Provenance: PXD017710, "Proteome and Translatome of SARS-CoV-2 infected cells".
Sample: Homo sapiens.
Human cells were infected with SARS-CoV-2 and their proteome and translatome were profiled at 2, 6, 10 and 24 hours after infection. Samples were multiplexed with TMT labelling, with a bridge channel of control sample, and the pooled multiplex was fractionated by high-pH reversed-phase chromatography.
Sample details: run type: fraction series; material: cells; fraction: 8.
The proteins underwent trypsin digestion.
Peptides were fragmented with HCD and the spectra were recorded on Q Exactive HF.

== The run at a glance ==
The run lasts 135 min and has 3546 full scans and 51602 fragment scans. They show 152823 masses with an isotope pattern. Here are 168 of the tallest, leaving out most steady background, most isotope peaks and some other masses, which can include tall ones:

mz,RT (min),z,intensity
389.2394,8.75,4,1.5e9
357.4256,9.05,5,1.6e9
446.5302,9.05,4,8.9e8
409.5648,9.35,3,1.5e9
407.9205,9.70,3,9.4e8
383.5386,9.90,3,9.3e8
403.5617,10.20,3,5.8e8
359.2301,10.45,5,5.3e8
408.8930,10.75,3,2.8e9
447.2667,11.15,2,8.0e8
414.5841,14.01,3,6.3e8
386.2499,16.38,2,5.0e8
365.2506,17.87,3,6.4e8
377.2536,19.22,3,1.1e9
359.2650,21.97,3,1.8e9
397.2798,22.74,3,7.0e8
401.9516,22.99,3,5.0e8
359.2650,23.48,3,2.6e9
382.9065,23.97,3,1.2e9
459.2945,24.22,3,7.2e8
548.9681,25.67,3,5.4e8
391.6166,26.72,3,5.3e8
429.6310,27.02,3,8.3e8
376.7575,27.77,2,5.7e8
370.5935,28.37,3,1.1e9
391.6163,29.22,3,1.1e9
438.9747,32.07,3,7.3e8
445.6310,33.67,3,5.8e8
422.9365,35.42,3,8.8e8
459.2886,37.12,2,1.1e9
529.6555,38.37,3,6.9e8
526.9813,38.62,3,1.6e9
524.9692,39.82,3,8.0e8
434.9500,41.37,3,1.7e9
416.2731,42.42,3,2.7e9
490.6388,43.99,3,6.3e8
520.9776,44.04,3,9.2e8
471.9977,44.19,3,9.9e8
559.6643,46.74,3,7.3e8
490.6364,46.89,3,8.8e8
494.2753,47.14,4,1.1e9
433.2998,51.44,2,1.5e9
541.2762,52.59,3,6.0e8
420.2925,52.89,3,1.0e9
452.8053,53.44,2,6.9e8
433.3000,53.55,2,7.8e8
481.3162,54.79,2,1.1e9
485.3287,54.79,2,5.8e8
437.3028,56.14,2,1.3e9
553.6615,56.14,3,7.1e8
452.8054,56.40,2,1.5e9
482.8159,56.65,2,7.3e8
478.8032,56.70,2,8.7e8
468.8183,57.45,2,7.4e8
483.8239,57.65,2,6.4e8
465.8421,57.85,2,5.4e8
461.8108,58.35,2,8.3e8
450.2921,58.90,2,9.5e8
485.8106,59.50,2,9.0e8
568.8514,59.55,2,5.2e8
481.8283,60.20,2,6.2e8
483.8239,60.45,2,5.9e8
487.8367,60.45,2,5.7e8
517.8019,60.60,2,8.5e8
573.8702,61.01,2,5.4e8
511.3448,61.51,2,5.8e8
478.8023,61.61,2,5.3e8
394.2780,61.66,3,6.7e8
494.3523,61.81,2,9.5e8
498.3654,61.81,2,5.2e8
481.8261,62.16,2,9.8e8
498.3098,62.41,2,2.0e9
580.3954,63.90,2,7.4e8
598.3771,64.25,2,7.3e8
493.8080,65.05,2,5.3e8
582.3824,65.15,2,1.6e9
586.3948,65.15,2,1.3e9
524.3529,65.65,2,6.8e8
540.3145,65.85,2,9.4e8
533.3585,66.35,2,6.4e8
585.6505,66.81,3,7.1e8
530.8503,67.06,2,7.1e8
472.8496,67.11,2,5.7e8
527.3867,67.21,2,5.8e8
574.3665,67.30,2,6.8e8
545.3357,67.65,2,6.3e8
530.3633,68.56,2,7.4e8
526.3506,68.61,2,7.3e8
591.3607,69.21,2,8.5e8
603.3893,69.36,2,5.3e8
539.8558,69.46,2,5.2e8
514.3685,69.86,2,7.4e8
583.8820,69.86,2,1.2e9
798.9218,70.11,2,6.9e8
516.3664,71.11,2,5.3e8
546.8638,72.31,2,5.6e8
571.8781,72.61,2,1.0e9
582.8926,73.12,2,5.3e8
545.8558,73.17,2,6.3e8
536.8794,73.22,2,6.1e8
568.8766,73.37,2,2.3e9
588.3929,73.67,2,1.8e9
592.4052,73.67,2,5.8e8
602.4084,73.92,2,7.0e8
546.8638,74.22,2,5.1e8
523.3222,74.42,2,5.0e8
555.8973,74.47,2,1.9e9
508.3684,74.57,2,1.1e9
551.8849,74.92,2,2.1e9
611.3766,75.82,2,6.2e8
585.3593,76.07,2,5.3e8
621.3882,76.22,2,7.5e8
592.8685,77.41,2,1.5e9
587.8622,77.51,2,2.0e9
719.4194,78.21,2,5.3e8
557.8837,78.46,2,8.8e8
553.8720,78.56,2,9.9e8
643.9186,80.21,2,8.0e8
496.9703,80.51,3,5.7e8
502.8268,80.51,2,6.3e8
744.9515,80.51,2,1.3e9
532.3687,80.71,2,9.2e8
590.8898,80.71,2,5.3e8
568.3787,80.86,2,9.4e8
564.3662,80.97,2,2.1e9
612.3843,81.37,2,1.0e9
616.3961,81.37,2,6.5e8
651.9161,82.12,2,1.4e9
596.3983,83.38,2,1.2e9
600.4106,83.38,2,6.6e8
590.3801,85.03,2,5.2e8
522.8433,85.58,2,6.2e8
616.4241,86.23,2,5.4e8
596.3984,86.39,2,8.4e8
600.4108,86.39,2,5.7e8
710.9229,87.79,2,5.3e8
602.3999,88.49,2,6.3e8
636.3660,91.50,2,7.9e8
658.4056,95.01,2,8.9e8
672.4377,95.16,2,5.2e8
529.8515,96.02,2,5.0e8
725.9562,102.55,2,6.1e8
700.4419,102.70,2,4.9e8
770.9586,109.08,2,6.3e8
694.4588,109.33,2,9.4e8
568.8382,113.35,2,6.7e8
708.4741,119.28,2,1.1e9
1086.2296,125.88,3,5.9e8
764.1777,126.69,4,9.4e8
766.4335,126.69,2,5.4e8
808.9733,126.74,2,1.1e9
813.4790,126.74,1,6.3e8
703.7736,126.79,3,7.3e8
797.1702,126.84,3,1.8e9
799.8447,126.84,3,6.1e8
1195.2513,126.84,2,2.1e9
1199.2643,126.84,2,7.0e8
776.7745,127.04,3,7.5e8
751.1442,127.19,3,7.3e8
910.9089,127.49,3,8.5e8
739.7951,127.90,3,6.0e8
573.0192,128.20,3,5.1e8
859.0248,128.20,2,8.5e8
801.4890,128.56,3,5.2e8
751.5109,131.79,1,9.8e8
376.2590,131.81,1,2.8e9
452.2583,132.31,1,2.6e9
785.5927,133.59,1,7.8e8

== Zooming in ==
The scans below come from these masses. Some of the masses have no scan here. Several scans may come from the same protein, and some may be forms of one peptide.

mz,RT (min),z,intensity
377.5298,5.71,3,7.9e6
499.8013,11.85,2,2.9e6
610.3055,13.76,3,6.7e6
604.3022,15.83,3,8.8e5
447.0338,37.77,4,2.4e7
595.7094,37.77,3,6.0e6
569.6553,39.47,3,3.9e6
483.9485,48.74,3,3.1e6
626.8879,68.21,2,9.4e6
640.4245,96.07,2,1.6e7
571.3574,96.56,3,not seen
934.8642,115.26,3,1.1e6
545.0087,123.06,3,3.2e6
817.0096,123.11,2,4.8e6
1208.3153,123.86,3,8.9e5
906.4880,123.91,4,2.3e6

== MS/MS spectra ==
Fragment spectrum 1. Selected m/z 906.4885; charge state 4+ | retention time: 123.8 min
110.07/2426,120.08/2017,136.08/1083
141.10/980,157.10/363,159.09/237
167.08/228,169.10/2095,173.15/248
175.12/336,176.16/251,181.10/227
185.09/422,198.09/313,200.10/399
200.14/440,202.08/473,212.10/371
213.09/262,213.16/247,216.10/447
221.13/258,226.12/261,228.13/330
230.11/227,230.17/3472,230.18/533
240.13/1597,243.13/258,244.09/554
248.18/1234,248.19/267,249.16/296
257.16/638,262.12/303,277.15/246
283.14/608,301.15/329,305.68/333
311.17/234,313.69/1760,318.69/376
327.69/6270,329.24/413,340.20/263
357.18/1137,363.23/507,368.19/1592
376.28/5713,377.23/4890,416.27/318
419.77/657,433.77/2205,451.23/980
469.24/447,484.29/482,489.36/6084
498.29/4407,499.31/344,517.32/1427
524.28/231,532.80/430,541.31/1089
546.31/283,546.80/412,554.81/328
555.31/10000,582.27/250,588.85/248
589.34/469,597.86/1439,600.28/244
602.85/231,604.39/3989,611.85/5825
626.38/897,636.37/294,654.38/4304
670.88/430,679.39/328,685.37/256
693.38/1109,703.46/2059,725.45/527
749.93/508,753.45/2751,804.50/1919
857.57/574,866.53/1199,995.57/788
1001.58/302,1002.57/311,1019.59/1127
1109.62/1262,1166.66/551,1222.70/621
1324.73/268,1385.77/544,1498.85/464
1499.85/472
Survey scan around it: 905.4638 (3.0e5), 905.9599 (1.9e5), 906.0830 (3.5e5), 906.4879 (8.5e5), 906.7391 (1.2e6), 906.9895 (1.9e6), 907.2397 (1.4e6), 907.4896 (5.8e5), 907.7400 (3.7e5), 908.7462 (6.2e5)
Fragment assignments: 110.07 -> Imm-H | 120.08 -> Imm-F | 136.08 -> Imm-Y | 141.10 -> internal-PA-CO | 169.10 -> internal-PA | 198.09 -> internal-NT-H2O | 200.10 -> internal-AQ | 200.14 -> internal-NI-CO | 202.08 -> internal-NS | 212.10 -> internal-QT-H2O | 213.16 -> internal-VI | 216.10 -> internal-NT | 228.13 -> internal-NI | 230.11 -> internal-QT | 230.17 -> cleaved tag | 240.13 -> internal-PAA | 243.13 -> internal-IE | 244.09 -> internal-EN | 249.16 -> internal-IY-CO | 262.12 -> internal-FN | 277.15 -> internal-IY | 283.14 -> internal-AQT-H2O | 301.15 -> internal-AQT | 318.69 -> b4-H2O(2+) | 327.69 -> b4(2+) | 329.24 -> b1 | 357.18 -> internal-IEN | 368.19 -> internal-PAAQ | 376.28 -> y1 | 377.23 -> b5(2+) | 416.27 -> b2 | 433.77 -> b6(2+) | 469.24 -> internal-PAAQT | 489.36 -> y2 | 498.29 -> b7(2+) | 499.31 -> b3-H2O | 517.32 -> b3 | 546.31 -> b8-H2O(2+) | 546.80 -> b8-NH3(2+) | 555.31 -> b8(2+) | 600.28 -> internal-PAAQTM | 602.85 -> b9-H2O(2+) | 604.39 -> y3 | 611.85 -> b9(2+) | 626.38 -> a4 | 636.37 -> b4-H2O | 654.38 -> b4 | 693.38 -> b10(2+) | 703.46 -> y4 | 725.45 -> a5 | 749.93 -> b11(2+) | 753.45 -> b5 | 804.50 -> y5 | 866.53 -> b6 | 995.57 -> b7 | 1001.58 -> y7-H2O | 1002.57 -> y7-NH3 | 1019.59 -> y7 | 1109.62 -> b8 | 1166.66 -> y8 | 1222.70 -> b9 | 1324.73 -> y10 | 1385.77 -> b10 | 1498.85 -> b11 | 1499.85 -> b11 iso1
Candidate: [TMT6plex]-VSTHVIENIYLPAAQTMNSGTFNTTVDIK[TMT6plex], probability 99%
Protein: Dynamin-like GTPase OPA1, mitochondrial (OPA1, O60313)

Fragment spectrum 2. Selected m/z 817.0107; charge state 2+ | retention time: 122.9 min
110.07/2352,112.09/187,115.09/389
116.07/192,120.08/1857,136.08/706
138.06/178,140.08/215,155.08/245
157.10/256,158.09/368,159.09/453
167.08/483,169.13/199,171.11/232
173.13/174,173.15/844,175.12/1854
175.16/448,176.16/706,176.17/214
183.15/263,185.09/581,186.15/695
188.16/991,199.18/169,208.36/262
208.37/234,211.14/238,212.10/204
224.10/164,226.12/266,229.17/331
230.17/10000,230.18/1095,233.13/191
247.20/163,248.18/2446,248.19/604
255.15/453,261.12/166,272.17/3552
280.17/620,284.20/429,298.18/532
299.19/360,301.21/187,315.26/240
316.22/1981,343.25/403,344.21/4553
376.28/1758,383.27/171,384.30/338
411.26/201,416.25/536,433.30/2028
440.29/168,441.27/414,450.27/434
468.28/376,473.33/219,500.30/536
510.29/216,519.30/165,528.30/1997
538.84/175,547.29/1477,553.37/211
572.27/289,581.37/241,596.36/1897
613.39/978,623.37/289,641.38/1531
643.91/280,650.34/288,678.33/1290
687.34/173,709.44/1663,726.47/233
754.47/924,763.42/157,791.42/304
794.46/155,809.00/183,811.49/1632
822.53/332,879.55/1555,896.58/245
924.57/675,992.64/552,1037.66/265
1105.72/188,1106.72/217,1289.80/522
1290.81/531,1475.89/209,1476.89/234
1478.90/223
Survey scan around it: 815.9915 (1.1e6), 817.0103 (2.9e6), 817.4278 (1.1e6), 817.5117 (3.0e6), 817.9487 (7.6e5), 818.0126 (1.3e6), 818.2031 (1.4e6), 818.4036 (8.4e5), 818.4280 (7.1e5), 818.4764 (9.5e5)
Fragment assignments: 136.08 -> Imm-Y | 230.17 -> cleaved tag | 280.17 -> internal-PSL-H2O | 284.20 -> internal-LLG | 298.18 -> internal-PSL | 316.22 -> a1 | 344.21 -> b1 | 376.28 -> y1 | 411.26 -> internal-PSLL | 433.30 -> y2 | 441.27 -> b2 | 468.28 -> internal-PSLLG | 500.30 -> a3 | 510.29 -> b3-H2O | 528.30 -> b3 | 581.37 -> internal-PSLLGI | 596.36 -> y3 | 613.39 -> a4 | 623.37 -> b4-H2O | 641.38 -> b4 | 709.44 -> y4 | 726.47 -> a5 | 754.47 -> b5 | 794.46 -> b6-NH3 | 811.49 -> b6 | 822.53 -> y5 | 879.55 -> y6 | 896.58 -> a7 | 924.57 -> b7 | 992.64 -> y7 | 1037.66 -> b8 | 1105.72 -> y8 | 1106.72 -> y8 iso1 | 1289.80 -> y10 | 1290.81 -> y10 iso1
Candidate: [TMT6plex]-NPSLLGILYGK[TMT6plex], probability 99%
Protein: 1-acyl-sn-glycerol-3-phosphate acyltransferase gamma (AGPAT3, Q9NRZ7)

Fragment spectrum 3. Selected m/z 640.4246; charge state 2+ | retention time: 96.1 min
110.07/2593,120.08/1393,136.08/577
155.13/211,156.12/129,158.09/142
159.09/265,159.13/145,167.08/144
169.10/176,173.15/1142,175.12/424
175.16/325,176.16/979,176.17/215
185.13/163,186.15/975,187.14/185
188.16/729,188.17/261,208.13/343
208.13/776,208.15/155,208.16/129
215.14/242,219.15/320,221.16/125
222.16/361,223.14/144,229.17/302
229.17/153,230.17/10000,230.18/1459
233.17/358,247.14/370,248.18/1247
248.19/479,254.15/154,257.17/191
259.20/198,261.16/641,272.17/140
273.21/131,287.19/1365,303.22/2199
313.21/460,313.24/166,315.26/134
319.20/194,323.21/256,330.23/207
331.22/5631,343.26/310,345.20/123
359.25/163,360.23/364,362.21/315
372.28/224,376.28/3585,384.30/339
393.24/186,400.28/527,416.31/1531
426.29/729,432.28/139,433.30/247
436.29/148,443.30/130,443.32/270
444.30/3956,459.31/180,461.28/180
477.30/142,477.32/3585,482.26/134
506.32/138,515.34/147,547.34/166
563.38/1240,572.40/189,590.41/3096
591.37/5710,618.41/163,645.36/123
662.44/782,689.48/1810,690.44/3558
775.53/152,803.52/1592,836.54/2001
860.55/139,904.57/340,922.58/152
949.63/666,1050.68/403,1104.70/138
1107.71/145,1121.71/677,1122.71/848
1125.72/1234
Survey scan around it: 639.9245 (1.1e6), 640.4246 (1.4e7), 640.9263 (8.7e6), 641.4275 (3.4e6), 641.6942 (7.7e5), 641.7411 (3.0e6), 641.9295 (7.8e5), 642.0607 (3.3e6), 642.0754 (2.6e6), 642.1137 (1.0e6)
Fragment assignments: 120.08 -> Imm-F | 187.14 -> internal-LT-CO | 215.14 -> internal-LT | 219.15 -> internal-FV-CO | 230.17 -> cleaved tag | 233.17 -> internal-IF-CO | 247.14 -> internal-FV | 261.16 -> internal-IF | 303.22 -> a1 | 331.22 -> b1 | 359.25 -> y1-NH3 | 360.23 -> internal-IFV | 376.28 -> y1 | 416.31 -> a2 | 426.29 -> b2-H2O | 444.30 -> b2 | 459.31 -> y2-H2O | 461.28 -> internal-FVLT | 477.32 -> y2 | 563.38 -> a3 | 572.40 -> y3-H2O | 590.41 -> y3 | 591.37 -> b3 | 662.44 -> a4 | 689.48 -> y4 | 690.44 -> b4 | 775.53 -> a5 | 803.52 -> b5 | 836.54 -> y5 | 904.57 -> b6 | 949.63 -> y6
Candidate: [TMT6plex]-TIFVLTK[TMT6plex], probability 99%
Protein: Dynamin-like GTPase OPA1, mitochondrial (OPA1, O60313)

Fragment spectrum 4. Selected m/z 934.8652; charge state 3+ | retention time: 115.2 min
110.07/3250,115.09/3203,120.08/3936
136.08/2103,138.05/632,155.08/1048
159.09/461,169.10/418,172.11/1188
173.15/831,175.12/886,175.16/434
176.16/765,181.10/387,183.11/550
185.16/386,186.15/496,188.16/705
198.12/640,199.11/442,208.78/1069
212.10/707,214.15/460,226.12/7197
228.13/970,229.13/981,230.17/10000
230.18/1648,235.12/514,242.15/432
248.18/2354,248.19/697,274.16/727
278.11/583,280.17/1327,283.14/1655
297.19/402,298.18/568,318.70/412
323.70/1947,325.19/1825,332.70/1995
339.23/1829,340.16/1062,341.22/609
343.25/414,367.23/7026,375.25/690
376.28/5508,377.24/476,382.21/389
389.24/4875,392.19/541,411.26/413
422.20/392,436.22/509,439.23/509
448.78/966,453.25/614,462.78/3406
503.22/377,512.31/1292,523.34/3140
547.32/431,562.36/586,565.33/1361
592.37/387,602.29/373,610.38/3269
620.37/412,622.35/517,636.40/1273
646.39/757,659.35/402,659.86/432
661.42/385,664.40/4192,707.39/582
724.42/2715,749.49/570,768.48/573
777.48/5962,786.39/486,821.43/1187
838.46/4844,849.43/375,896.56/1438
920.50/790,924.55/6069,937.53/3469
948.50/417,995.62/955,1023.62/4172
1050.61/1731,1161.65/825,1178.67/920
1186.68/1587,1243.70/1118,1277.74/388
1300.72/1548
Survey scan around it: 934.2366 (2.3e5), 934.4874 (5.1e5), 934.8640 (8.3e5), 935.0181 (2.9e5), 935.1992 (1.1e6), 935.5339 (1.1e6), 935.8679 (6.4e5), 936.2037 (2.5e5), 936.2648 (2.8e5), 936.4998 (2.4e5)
Fragment assignments: 110.07 -> Imm-H | 120.08 -> Imm-F | 136.08 -> Imm-Y | 155.08 -> internal-GP | 181.10 -> internal-PT-H2O | 198.12 -> internal-PQ-CO | 199.11 -> internal-PT | 212.10 -> internal-GGP | 214.15 -> internal-QL-CO | 226.12 -> internal-PQ | 228.13 -> internal-QV | 230.17 -> cleaved tag | 242.15 -> internal-QL | 274.16 -> b3-H2O(2+) | 278.11 -> internal-YGG | 280.17 -> internal-PTV-H2O | 283.14 -> internal-GPQ | 298.18 -> internal-PTV | 323.70 -> b4-H2O(2+) | 325.19 -> internal-PQV | 332.70 -> b4(2+) | 339.23 -> a1 | 340.16 -> internal-GGPQ | 341.22 -> internal-VQL | 367.23 -> b1 | 376.28 -> y1 | 382.21 -> internal-GPQV | 389.24 -> b5(2+) | 411.26 -> internal-PTVL | 453.25 -> internal-PQVQ | 462.78 -> b6(2+) | 512.31 -> b7(2+) | 523.34 -> y2 | 547.32 -> b3-H2O | 565.33 -> b3 | 592.37 -> y3-H2O | 610.38 -> y3 | 622.35 -> b9(2+) | 636.40 -> a4 | 646.39 -> b4-H2O | 664.40 -> b4 | 707.39 -> y4-NH3 | 724.42 -> y4 | 749.49 -> a5 | 777.48 -> b5 | 821.43 -> y5-NH3 | 838.46 -> y5 | 896.56 -> a6 | 920.50 -> y6-NH3 | 924.55 -> b6 | 937.53 -> y6 | 995.62 -> a7 | 1023.62 -> b7 | 1050.61 -> y7 | 1161.65 -> y8-NH3 | 1178.67 -> y8 | 1186.68 -> b8 | 1243.70 -> b9 | 1277.74 -> y9 | 1300.72 -> b10
Candidate: [TMT6plex]-HPTVLFVYGGPQVQLVNNSFK[TMT6plex], probability 99%
Protein: Dipeptidyl peptidase 9 (DPP9, Q86TI2)

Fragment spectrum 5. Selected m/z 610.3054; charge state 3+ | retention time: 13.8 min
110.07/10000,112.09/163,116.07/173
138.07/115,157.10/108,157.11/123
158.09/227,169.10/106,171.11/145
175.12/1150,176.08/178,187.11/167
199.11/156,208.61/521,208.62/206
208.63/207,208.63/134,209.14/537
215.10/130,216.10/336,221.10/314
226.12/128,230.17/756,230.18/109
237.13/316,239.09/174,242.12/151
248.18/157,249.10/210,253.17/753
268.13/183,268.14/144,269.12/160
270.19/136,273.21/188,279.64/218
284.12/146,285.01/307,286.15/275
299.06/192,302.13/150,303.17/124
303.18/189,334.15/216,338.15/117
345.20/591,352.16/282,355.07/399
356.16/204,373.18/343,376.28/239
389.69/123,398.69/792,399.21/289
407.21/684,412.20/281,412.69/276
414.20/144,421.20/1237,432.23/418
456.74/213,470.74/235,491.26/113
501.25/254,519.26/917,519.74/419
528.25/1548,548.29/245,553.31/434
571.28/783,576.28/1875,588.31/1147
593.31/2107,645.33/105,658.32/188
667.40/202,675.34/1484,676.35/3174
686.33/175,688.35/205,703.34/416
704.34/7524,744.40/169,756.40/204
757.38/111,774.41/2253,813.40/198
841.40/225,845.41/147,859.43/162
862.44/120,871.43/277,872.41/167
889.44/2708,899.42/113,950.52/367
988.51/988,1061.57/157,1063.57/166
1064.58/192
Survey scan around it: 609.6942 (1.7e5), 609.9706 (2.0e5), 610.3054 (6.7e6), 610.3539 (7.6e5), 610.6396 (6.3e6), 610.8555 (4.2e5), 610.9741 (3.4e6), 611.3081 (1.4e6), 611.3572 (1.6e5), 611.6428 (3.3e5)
Fragment assignments: 110.07 -> Imm-H | 112.09 -> Imm-R-NH3 | 157.11 -> y1-H2O | 158.09 -> y1-NH3 | 169.10 -> internal-VS-H2O | 171.11 -> internal-PT-CO | 175.12 -> y1 | 187.11 -> internal-VS | 199.11 -> internal-PT | 209.14 -> internal-HV-CO | 215.10 -> internal-VD | 216.10 -> internal-SQ | 230.17 -> cleaved tag | 237.13 -> internal-HV | 284.12 -> internal-DVS-H2O | 286.15 -> y2-NH3 | 302.13 -> internal-DVS | 303.18 -> y2 | 345.20 -> b1 | 352.16 -> internal-HVD | 373.18 -> y3-NH3 | 412.20 -> b6-H2O(2+) | 412.69 -> b6-NH3(2+) | 414.20 -> internal-PTSQ | 421.20 -> b6(2+) | 432.23 -> b2 | 470.74 -> b7(2+) | 491.26 -> y4 | 501.25 -> b3-H2O | 519.26 -> b3 | 519.74 -> b8-NH3(2+) | 528.25 -> b8(2+) | 548.29 -> a4 | 571.28 -> y5-NH3 | 576.28 -> b4 | 588.31 -> y5 | 658.32 -> y6-NH3 | 675.34 -> y6 | 676.35 -> a5 | 686.33 -> b5-H2O | 704.34 -> b5 | 756.40 -> y7-H2O | 757.38 -> y7-NH3 | 774.41 -> y7 | 813.40 -> a6 | 841.40 -> b6 | 871.43 -> y8-H2O | 872.41 -> y8-NH3 | 889.44 -> y8 | 988.51 -> y9
Candidate: [TMT6plex]-DSSGQHVDVSPTSQR, probability 99%
Protein: Aconitate hydratase, mitochondrial (ACO2, Q99798)

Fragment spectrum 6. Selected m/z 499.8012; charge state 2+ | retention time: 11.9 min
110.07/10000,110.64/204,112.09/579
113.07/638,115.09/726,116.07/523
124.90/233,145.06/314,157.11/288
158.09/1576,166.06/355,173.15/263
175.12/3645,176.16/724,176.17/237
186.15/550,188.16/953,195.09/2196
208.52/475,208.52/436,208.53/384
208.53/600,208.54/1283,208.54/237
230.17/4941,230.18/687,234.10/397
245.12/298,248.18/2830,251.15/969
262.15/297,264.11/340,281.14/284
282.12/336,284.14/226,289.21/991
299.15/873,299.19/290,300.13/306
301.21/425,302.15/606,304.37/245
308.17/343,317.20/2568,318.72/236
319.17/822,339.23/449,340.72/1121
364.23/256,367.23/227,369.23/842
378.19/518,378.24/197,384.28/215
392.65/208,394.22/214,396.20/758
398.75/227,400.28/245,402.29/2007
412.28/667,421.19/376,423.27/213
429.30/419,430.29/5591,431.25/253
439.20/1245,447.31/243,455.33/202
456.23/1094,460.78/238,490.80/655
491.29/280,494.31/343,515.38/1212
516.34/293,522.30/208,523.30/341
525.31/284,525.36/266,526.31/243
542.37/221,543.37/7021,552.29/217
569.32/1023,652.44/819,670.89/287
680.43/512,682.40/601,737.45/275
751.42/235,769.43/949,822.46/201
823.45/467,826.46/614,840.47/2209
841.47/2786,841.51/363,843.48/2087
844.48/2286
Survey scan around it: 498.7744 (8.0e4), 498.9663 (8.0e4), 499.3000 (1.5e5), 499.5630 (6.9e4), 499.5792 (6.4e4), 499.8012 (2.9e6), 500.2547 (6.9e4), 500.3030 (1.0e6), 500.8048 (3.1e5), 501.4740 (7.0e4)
Fragment assignments: 110.07 -> Imm-H | 112.09 -> Imm-R-NH3 | 145.06 -> internal-GS | 157.11 -> y1-H2O | 158.09 -> y1-NH3 | 175.12 -> y1 | 195.09 -> internal-HG | 230.17 -> cleaved tag | 245.12 -> y2-NH3 | 251.15 -> internal-IH | 262.15 -> y2 | 264.11 -> internal-HGS-H2O | 282.12 -> internal-HGS | 289.21 -> a1 | 302.15 -> y3-NH3 | 308.17 -> internal-IHG | 317.20 -> b1 | 319.17 -> y3 | 340.72 -> b4(2+) | 364.23 -> internal-IIH | 369.23 -> b5(2+) | 402.29 -> a2 | 412.28 -> b2-H2O | 430.29 -> b2 | 439.20 -> y4-NH3 | 456.23 -> y4 | 490.80 -> precursor-H2O(2+) | 491.29 -> precursor-NH3(2+) | 515.38 -> a3 | 525.36 -> b3-H2O | 543.37 -> b3 | 552.29 -> y5-NH3 | 569.32 -> y5 | 652.44 -> a4 | 680.43 -> b4 | 682.40 -> y6 | 737.45 -> b5
Candidate: [TMT6plex]-SIIHGSR, probability 99%
Protein: Dipeptidyl peptidase 9 (DPP9, Q86TI2)

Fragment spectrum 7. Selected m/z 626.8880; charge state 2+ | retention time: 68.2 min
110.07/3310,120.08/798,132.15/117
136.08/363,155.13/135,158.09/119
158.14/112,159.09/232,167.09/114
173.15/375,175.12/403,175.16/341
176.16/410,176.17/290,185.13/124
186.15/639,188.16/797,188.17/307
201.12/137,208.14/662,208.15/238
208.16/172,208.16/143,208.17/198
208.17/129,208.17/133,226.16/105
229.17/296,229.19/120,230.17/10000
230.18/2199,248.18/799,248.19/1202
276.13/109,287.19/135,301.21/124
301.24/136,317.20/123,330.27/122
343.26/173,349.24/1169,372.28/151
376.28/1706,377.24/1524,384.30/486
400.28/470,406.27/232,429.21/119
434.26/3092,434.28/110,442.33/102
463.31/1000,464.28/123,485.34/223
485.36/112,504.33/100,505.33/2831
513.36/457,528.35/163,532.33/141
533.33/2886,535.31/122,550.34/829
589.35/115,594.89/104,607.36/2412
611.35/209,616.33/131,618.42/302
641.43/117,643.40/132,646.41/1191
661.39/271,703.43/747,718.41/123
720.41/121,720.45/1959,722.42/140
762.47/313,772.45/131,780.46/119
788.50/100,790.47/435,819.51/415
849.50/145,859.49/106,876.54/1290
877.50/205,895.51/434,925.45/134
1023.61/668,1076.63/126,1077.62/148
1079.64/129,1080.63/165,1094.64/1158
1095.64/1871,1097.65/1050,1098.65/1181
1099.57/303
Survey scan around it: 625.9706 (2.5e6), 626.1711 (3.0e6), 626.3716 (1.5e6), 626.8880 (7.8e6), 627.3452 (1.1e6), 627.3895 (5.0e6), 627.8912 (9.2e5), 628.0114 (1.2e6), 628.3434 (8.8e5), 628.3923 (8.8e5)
Fragment assignments: 120.08 -> Imm-F | 230.17 -> cleaved tag | 349.24 -> a1 | 376.28 -> y1 | 377.24 -> b1 | 406.27 -> a2 | 434.26 -> b2 | 463.31 -> y2 | 505.33 -> a3 | 532.33 -> y3-H2O | 533.33 -> b3 | 550.34 -> y3 | 589.35 -> y4-H2O | 607.36 -> y4 | 618.42 -> a4 | 646.41 -> b4 | 703.43 -> b5 | 720.45 -> y5 | 762.47 -> a6 | 772.45 -> b6-H2O | 790.47 -> b6 | 819.51 -> y6 | 849.50 -> a7 | 859.49 -> b7-H2O | 876.54 -> y7 | 877.50 -> b7
Candidate: [TMT6plex]-FGVLGSSK[TMT6plex], probability 99%
Protein: 1-acyl-sn-glycerol-3-phosphate acyltransferase gamma (AGPAT3, Q9NRZ7)

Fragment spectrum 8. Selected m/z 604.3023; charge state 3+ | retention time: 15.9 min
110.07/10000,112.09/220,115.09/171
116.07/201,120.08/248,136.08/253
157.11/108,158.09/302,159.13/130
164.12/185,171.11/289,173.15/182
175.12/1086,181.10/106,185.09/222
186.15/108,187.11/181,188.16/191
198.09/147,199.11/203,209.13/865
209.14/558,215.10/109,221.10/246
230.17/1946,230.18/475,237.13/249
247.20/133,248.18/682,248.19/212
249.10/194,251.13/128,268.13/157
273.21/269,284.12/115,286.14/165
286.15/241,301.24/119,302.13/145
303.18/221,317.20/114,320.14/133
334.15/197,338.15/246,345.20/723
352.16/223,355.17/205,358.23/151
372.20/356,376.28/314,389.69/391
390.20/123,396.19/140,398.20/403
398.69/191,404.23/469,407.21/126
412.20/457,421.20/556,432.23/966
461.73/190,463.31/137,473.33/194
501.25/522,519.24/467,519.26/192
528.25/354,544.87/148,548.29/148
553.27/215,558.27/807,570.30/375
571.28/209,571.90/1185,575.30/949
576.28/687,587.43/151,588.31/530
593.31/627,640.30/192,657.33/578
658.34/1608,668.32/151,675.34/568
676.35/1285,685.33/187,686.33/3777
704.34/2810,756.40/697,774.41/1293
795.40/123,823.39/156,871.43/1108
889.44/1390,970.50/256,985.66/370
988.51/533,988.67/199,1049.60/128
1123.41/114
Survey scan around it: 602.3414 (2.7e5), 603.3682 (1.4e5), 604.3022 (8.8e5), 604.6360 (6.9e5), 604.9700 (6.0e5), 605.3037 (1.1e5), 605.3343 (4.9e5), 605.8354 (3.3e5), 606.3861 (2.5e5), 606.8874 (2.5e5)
Fragment assignments: nothing assigned
Candidate: unidentified

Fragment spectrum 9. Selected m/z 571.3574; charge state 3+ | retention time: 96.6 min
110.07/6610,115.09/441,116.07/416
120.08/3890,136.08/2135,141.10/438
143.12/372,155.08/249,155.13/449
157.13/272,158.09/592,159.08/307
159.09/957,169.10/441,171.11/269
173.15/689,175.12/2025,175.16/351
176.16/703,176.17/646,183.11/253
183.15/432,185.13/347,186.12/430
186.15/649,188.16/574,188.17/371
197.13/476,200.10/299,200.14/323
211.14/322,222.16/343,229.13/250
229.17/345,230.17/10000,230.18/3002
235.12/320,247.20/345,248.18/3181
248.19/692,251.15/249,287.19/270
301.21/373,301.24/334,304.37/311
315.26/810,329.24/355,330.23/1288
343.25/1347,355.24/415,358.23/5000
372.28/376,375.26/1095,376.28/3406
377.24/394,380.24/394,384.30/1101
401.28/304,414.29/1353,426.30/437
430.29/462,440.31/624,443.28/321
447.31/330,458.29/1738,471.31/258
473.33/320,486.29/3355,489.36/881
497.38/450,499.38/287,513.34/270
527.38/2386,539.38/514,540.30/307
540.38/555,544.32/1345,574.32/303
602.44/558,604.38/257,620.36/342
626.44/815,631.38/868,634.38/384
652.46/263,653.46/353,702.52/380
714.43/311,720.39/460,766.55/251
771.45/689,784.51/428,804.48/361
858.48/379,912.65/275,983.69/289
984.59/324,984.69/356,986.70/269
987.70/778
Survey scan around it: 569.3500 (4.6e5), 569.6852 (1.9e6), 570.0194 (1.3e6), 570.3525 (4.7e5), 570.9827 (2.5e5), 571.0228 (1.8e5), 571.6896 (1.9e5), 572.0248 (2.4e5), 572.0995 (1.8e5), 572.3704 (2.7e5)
Fragment assignments: nothing assigned
Candidate: unknown

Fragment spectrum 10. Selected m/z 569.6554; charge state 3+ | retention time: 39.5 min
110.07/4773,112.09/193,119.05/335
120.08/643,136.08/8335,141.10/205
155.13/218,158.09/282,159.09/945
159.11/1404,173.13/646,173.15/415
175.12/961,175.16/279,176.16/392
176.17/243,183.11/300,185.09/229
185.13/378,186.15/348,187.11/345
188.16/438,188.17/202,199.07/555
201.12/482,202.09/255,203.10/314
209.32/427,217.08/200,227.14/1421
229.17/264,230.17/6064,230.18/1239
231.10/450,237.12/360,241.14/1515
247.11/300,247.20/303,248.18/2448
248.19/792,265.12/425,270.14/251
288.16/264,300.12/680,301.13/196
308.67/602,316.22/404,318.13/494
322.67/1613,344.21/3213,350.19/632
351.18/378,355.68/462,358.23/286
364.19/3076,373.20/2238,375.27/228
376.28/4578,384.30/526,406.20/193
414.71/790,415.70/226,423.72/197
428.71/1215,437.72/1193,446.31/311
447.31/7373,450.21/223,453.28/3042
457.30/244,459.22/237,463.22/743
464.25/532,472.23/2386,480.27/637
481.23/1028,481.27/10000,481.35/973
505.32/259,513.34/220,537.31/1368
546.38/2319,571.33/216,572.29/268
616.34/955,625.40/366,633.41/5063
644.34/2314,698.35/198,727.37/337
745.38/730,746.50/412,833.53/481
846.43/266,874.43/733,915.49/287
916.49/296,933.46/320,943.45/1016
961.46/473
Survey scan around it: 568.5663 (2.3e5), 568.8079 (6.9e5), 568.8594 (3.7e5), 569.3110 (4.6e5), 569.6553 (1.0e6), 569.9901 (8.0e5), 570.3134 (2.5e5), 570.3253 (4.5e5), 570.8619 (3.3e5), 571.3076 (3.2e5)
Fragment assignments: 110.07 -> Imm-H | 136.08 -> Imm-Y | 159.11 -> internal-SV-CO | 173.13 -> internal-SI-CO | 183.11 -> internal-SI-H2O | 187.11 -> internal-SV | 199.07 -> internal-ES-H2O | 201.12 -> internal-SI | 203.10 -> internal-TE-CO | 217.08 -> internal-ES | 230.17 -> cleaved tag | 231.10 -> internal-TE | 237.12 -> internal-YT-CO | 241.14 -> b2(2+) | 247.11 -> internal-YT-H2O | 265.12 -> internal-YT | 270.14 -> internal-SIS-H2O | 288.16 -> internal-SIS | 300.12 -> internal-TES-H2O | 301.13 -> internal-HY | 316.22 -> a1 | 318.13 -> internal-TES | 322.67 -> b3(2+) | 344.21 -> b1 | 364.19 -> b4-H2O(2+) | 373.20 -> b4(2+) | 376.28 -> y1 | 428.71 -> b5-H2O(2+) | 437.72 -> b5(2+) | 447.31 -> y2 | 453.28 -> a2 | 464.25 -> b2-NH3 | 472.23 -> b6-H2O(2+) | 481.23 -> b6(2+) | 481.27 -> b2 | 546.38 -> y3 | 572.29 -> b8-H2O(2+) | 616.34 -> a3 | 633.41 -> y4 | 644.34 -> b3 | 727.37 -> b4-H2O | 745.38 -> b4 | 746.50 -> y5 | 833.53 -> y6 | 846.43 -> a5 | 874.43 -> b5 | 933.46 -> a6 | 943.45 -> b6-H2O | 961.46 -> b6
Candidate: [TMT6plex]-NHYTESISVAK[TMT6plex], probability 99%
Protein: Sialidase-1 (NEU1, Q99519)

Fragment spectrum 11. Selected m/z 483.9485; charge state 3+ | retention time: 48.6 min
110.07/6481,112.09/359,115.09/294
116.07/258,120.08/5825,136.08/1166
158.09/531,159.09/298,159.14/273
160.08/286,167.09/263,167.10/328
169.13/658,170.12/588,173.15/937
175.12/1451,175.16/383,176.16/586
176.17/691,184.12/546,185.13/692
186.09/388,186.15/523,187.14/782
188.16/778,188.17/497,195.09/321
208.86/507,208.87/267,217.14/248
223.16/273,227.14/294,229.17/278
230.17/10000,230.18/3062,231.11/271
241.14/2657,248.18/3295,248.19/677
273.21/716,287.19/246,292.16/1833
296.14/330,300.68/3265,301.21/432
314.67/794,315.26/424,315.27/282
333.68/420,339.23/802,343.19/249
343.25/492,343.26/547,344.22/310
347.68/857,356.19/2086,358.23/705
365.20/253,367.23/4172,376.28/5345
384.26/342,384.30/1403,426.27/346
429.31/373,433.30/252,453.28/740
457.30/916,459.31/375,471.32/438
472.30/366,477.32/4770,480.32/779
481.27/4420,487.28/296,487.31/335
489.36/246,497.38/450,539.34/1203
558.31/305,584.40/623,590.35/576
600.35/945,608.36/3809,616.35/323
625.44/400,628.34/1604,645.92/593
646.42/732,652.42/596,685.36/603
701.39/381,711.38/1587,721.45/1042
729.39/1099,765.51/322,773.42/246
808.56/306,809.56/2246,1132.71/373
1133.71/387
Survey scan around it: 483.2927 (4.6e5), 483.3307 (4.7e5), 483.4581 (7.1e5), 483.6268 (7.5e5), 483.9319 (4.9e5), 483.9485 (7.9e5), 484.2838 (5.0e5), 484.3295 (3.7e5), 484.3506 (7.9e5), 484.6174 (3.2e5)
Fragment assignments: 110.07 -> Imm-H | 120.08 -> Imm-F | 184.12 -> b1(2+) | 230.17 -> cleaved tag | 241.14 -> b2(2+) | 314.67 -> b3(2+) | 339.23 -> a1 | 356.19 -> b4-H2O(2+) | 365.20 -> b4(2+) | 367.23 -> b1 | 376.28 -> y1 | 453.28 -> a2 | 459.31 -> y2-H2O | 477.32 -> y2 | 481.27 -> b2 | 590.35 -> y3-H2O | 600.35 -> a3 | 608.36 -> y3 | 628.34 -> b3 | 701.39 -> a4 | 711.38 -> b4-H2O | 721.45 -> y4 | 729.39 -> b4
Candidate: [TMT6plex]-HNFTIMTK[TMT6plex], probability 99%
Protein: Calcium-binding protein 39 (CAB39, Q9Y376)

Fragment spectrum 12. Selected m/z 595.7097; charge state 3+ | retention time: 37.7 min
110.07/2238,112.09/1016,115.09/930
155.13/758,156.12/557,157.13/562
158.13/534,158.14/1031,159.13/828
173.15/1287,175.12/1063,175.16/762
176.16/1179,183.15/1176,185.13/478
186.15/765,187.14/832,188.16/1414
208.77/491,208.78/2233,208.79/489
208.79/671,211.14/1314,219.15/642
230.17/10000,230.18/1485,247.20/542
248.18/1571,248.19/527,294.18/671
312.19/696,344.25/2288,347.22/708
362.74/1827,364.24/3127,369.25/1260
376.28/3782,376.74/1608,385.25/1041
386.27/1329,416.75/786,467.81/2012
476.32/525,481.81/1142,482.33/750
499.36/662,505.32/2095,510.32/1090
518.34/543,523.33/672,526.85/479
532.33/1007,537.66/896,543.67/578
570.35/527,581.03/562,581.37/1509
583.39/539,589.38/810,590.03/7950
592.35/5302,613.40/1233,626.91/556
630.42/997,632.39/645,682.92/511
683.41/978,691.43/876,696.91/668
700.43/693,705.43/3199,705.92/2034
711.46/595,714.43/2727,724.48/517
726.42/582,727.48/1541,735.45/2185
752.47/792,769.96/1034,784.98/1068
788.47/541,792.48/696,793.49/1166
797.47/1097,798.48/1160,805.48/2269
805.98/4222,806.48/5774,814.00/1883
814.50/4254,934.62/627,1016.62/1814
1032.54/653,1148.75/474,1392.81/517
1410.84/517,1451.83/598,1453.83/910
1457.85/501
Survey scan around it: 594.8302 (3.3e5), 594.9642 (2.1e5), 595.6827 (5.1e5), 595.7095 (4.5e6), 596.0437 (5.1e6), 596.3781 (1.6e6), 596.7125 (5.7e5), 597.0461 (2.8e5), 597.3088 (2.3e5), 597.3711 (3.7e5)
Fragment assignments: 112.09 -> Imm-R-NH3 | 230.17 -> cleaved tag | 294.18 -> internal-PLT-H2O | 312.19 -> internal-PLT | 376.28 -> y1 | 376.74 -> b4-NH3(2+) | 385.25 -> b4(2+) | 386.27 -> b1 | 481.81 -> b6-NH3(2+) | 482.33 -> b2-NH3 | 499.36 -> b2 | 505.32 -> y2 | 532.33 -> b7-NH3(2+) | 590.03 -> precursor-NH3(3+) | 592.35 -> y3 | 613.40 -> b3 | 632.39 -> b9-NH3(2+) | 691.43 -> y10-H2O(2+) | 696.91 -> b10-NH3(2+) | 700.43 -> y10(2+) | 705.43 -> y4 | 752.47 -> b4-NH3 | 788.47 -> y5-H2O | 806.48 -> y5 | 1016.62 -> y7 | 1392.81 -> b10-NH3
Candidate: [TMT6plex]-RLNRPLTLSEK[TMT6plex], probability 99%
Protein: Aconitate hydratase, mitochondrial (ACO2, Q99798)

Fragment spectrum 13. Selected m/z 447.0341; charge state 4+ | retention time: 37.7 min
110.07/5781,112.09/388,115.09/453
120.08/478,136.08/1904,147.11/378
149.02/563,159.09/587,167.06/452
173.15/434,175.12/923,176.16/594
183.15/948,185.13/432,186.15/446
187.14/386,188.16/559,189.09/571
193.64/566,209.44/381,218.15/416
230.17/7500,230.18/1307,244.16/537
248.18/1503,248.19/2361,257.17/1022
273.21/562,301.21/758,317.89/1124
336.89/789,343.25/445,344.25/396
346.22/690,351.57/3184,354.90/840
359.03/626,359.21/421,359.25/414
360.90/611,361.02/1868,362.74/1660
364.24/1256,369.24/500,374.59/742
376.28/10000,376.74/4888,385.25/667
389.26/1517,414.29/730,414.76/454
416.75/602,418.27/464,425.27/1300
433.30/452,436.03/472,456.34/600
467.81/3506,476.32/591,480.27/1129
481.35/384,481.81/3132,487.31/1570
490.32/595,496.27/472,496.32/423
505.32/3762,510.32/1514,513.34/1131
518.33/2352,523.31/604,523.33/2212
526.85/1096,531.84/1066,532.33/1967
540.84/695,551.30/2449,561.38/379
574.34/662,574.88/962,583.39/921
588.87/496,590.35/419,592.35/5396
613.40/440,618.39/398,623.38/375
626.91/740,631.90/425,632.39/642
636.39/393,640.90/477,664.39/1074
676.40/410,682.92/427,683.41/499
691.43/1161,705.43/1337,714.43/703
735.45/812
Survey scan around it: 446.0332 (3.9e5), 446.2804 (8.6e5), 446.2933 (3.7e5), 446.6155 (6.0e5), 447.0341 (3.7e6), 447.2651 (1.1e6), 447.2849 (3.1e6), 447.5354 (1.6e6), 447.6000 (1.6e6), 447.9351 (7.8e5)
Same neutral mass as scan 12, at another charge and at about the same time. Recurring here: that scan's b3, b4(2+), y1, y2, y3 and y4.
Fragment assignments: 112.09 -> Imm-R-NH3 | 193.64 -> b1(2+) | 230.17 -> cleaved tag | 244.16 -> y2-H2O(2+) | 257.17 -> b4(3+) | 359.25 -> y1-NH3 | 360.90 -> b7(3+) | 376.28 -> y1 | 376.74 -> b4-NH3(2+) | 385.25 -> b4(2+) | 425.27 -> b5-NH3(2+) | 481.35 -> b2-H2O | 481.81 -> b6-NH3(2+) | 487.31 -> y2-H2O | 490.32 -> b6(2+) | 505.32 -> y2 | 531.84 -> b7-H2O(2+) | 532.33 -> b7-NH3(2+) | 540.84 -> b7(2+) | 574.34 -> y3-H2O | 588.87 -> b8-NH3(2+) | 592.35 -> y3 | 613.40 -> b3 | 631.90 -> b9-H2O(2+) | 632.39 -> b9-NH3(2+) | 640.90 -> b9(2+) | 691.43 -> y10-H2O(2+) | 705.43 -> y4
Candidate: [TMT6plex]-RLNRPLTLSEK[TMT6plex], probability 99%
Protein: Aconitate hydratase, mitochondrial (ACO2, Q99798)

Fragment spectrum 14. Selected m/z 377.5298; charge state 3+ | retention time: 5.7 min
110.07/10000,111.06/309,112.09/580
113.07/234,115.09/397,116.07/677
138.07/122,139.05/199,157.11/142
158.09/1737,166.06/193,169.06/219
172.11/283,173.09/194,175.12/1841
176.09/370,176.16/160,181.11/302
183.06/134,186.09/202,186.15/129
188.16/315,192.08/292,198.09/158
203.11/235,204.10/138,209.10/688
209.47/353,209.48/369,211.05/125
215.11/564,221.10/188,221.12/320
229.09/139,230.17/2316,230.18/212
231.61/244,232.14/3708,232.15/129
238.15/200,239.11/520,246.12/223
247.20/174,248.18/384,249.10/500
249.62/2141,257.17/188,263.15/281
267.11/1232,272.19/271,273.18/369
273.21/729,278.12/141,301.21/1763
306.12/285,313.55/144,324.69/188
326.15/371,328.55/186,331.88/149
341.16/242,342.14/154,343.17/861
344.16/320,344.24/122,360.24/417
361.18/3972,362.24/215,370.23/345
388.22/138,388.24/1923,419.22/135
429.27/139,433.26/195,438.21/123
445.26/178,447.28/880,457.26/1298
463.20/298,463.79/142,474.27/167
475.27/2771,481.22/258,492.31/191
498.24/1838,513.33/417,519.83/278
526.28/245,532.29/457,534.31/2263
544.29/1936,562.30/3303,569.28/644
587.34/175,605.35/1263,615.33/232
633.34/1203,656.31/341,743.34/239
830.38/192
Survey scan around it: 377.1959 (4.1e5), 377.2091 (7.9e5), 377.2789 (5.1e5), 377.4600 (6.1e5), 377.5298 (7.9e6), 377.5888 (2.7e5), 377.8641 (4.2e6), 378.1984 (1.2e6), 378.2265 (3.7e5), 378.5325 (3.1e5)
Fragment assignments: 110.07 -> Imm-H | 112.09 -> Imm-R-NH3 | 157.11 -> y1-H2O | 158.09 -> y1-NH3 | 175.12 -> y1 | 181.11 -> internal-AH-CO | 209.10 -> internal-AH | 215.11 -> y2-NH3 | 230.17 -> cleaved tag | 232.14 -> y2 | 239.11 -> internal-HE-CO | 249.10 -> internal-HE-H2O | 249.62 -> y4(2+) | 267.11 -> internal-HE | 273.21 -> a1 | 301.21 -> b1 | 343.17 -> y3-H2O | 344.16 -> y3-NH3 | 360.24 -> a2 | 361.18 -> y3 | 370.23 -> b2-H2O | 388.24 -> b2 | 447.28 -> a3 | 457.26 -> b3-H2O | 475.27 -> b3 | 481.22 -> y4-NH3 | 498.24 -> y4 | 534.31 -> a4 | 544.29 -> b4-H2O | 562.30 -> b4 | 569.28 -> y5 | 605.35 -> a5 | 615.33 -> b5-H2O | 633.34 -> b5 | 656.31 -> y6 | 743.34 -> y7 | 830.38 -> y8
Candidate: [TMT6plex]-ASSSAHEGR, probability 99%
Protein: Arginine-glutamic acid dipeptide repeats protein (RERE, Q9P2R6)

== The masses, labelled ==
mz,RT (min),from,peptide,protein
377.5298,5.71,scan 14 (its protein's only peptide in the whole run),[TMT6plex]-ASSSAHEGR,RERE (rests on one peptide)
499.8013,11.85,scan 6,[TMT6plex]-SIIHGSR,DPP9
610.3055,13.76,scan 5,[TMT6plex]-DSSGQHVDVSPTSQR,ACO2
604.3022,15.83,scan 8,unknown,-
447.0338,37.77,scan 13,[TMT6plex]-RLNRPLTLSEK[TMT6plex],ACO2
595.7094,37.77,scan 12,[TMT6plex]-RLNRPLTLSEK[TMT6plex],ACO2
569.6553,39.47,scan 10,[TMT6plex]-NHYTESISVAK[TMT6plex],NEU1
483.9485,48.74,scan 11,[TMT6plex]-HNFTIMTK[TMT6plex],CAB39
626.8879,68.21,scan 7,[TMT6plex]-FGVLGSSK[TMT6plex],AGPAT3
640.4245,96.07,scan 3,[TMT6plex]-TIFVLTK[TMT6plex],OPA1
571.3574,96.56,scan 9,unknown,-
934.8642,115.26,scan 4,[TMT6plex]-HPTVLFVYGGPQVQLVNNSFK[TMT6plex],DPP9
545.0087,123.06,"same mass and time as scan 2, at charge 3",[TMT6plex]-NPSLLGILYGK[TMT6plex],AGPAT3
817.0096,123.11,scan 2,[TMT6plex]-NPSLLGILYGK[TMT6plex],AGPAT3
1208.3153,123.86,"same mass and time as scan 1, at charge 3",[TMT6plex]-VSTHVIENIYLPAAQTMNSGTFNTTVDIK[TMT6plex],OPA1
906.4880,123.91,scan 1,[TMT6plex]-VSTHVIENIYLPAAQTMNSGTFNTTVDIK[TMT6plex],OPA1

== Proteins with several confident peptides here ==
- Scans 1 and 3: 2 peptides of Dynamin-like GTPase OPA1, mitochondrial (OPA1, O60313). These scans cover residues 462-468 and 628-656 of its 960 residues.
- Scans 2 and 7: 2 peptides of 1-acyl-sn-glycerol-3-phosphate acyltransferase gamma (AGPAT3, Q9NRZ7). These scans cover residues 112-119 and 237-247 of its 376 residues.
- Scans 4 and 6: 2 peptides of Dipeptidyl peptidase 9 (DPP9, Q86TI2). These scans cover residues 36-42 and 637-657 of its 863 residues.
- Scans 5, 12 and 13: 2 peptides of Aconitate hydratase, mitochondrial (ACO2, Q99798). These scans cover residues 58-68 and 550-564 of its 780 residues.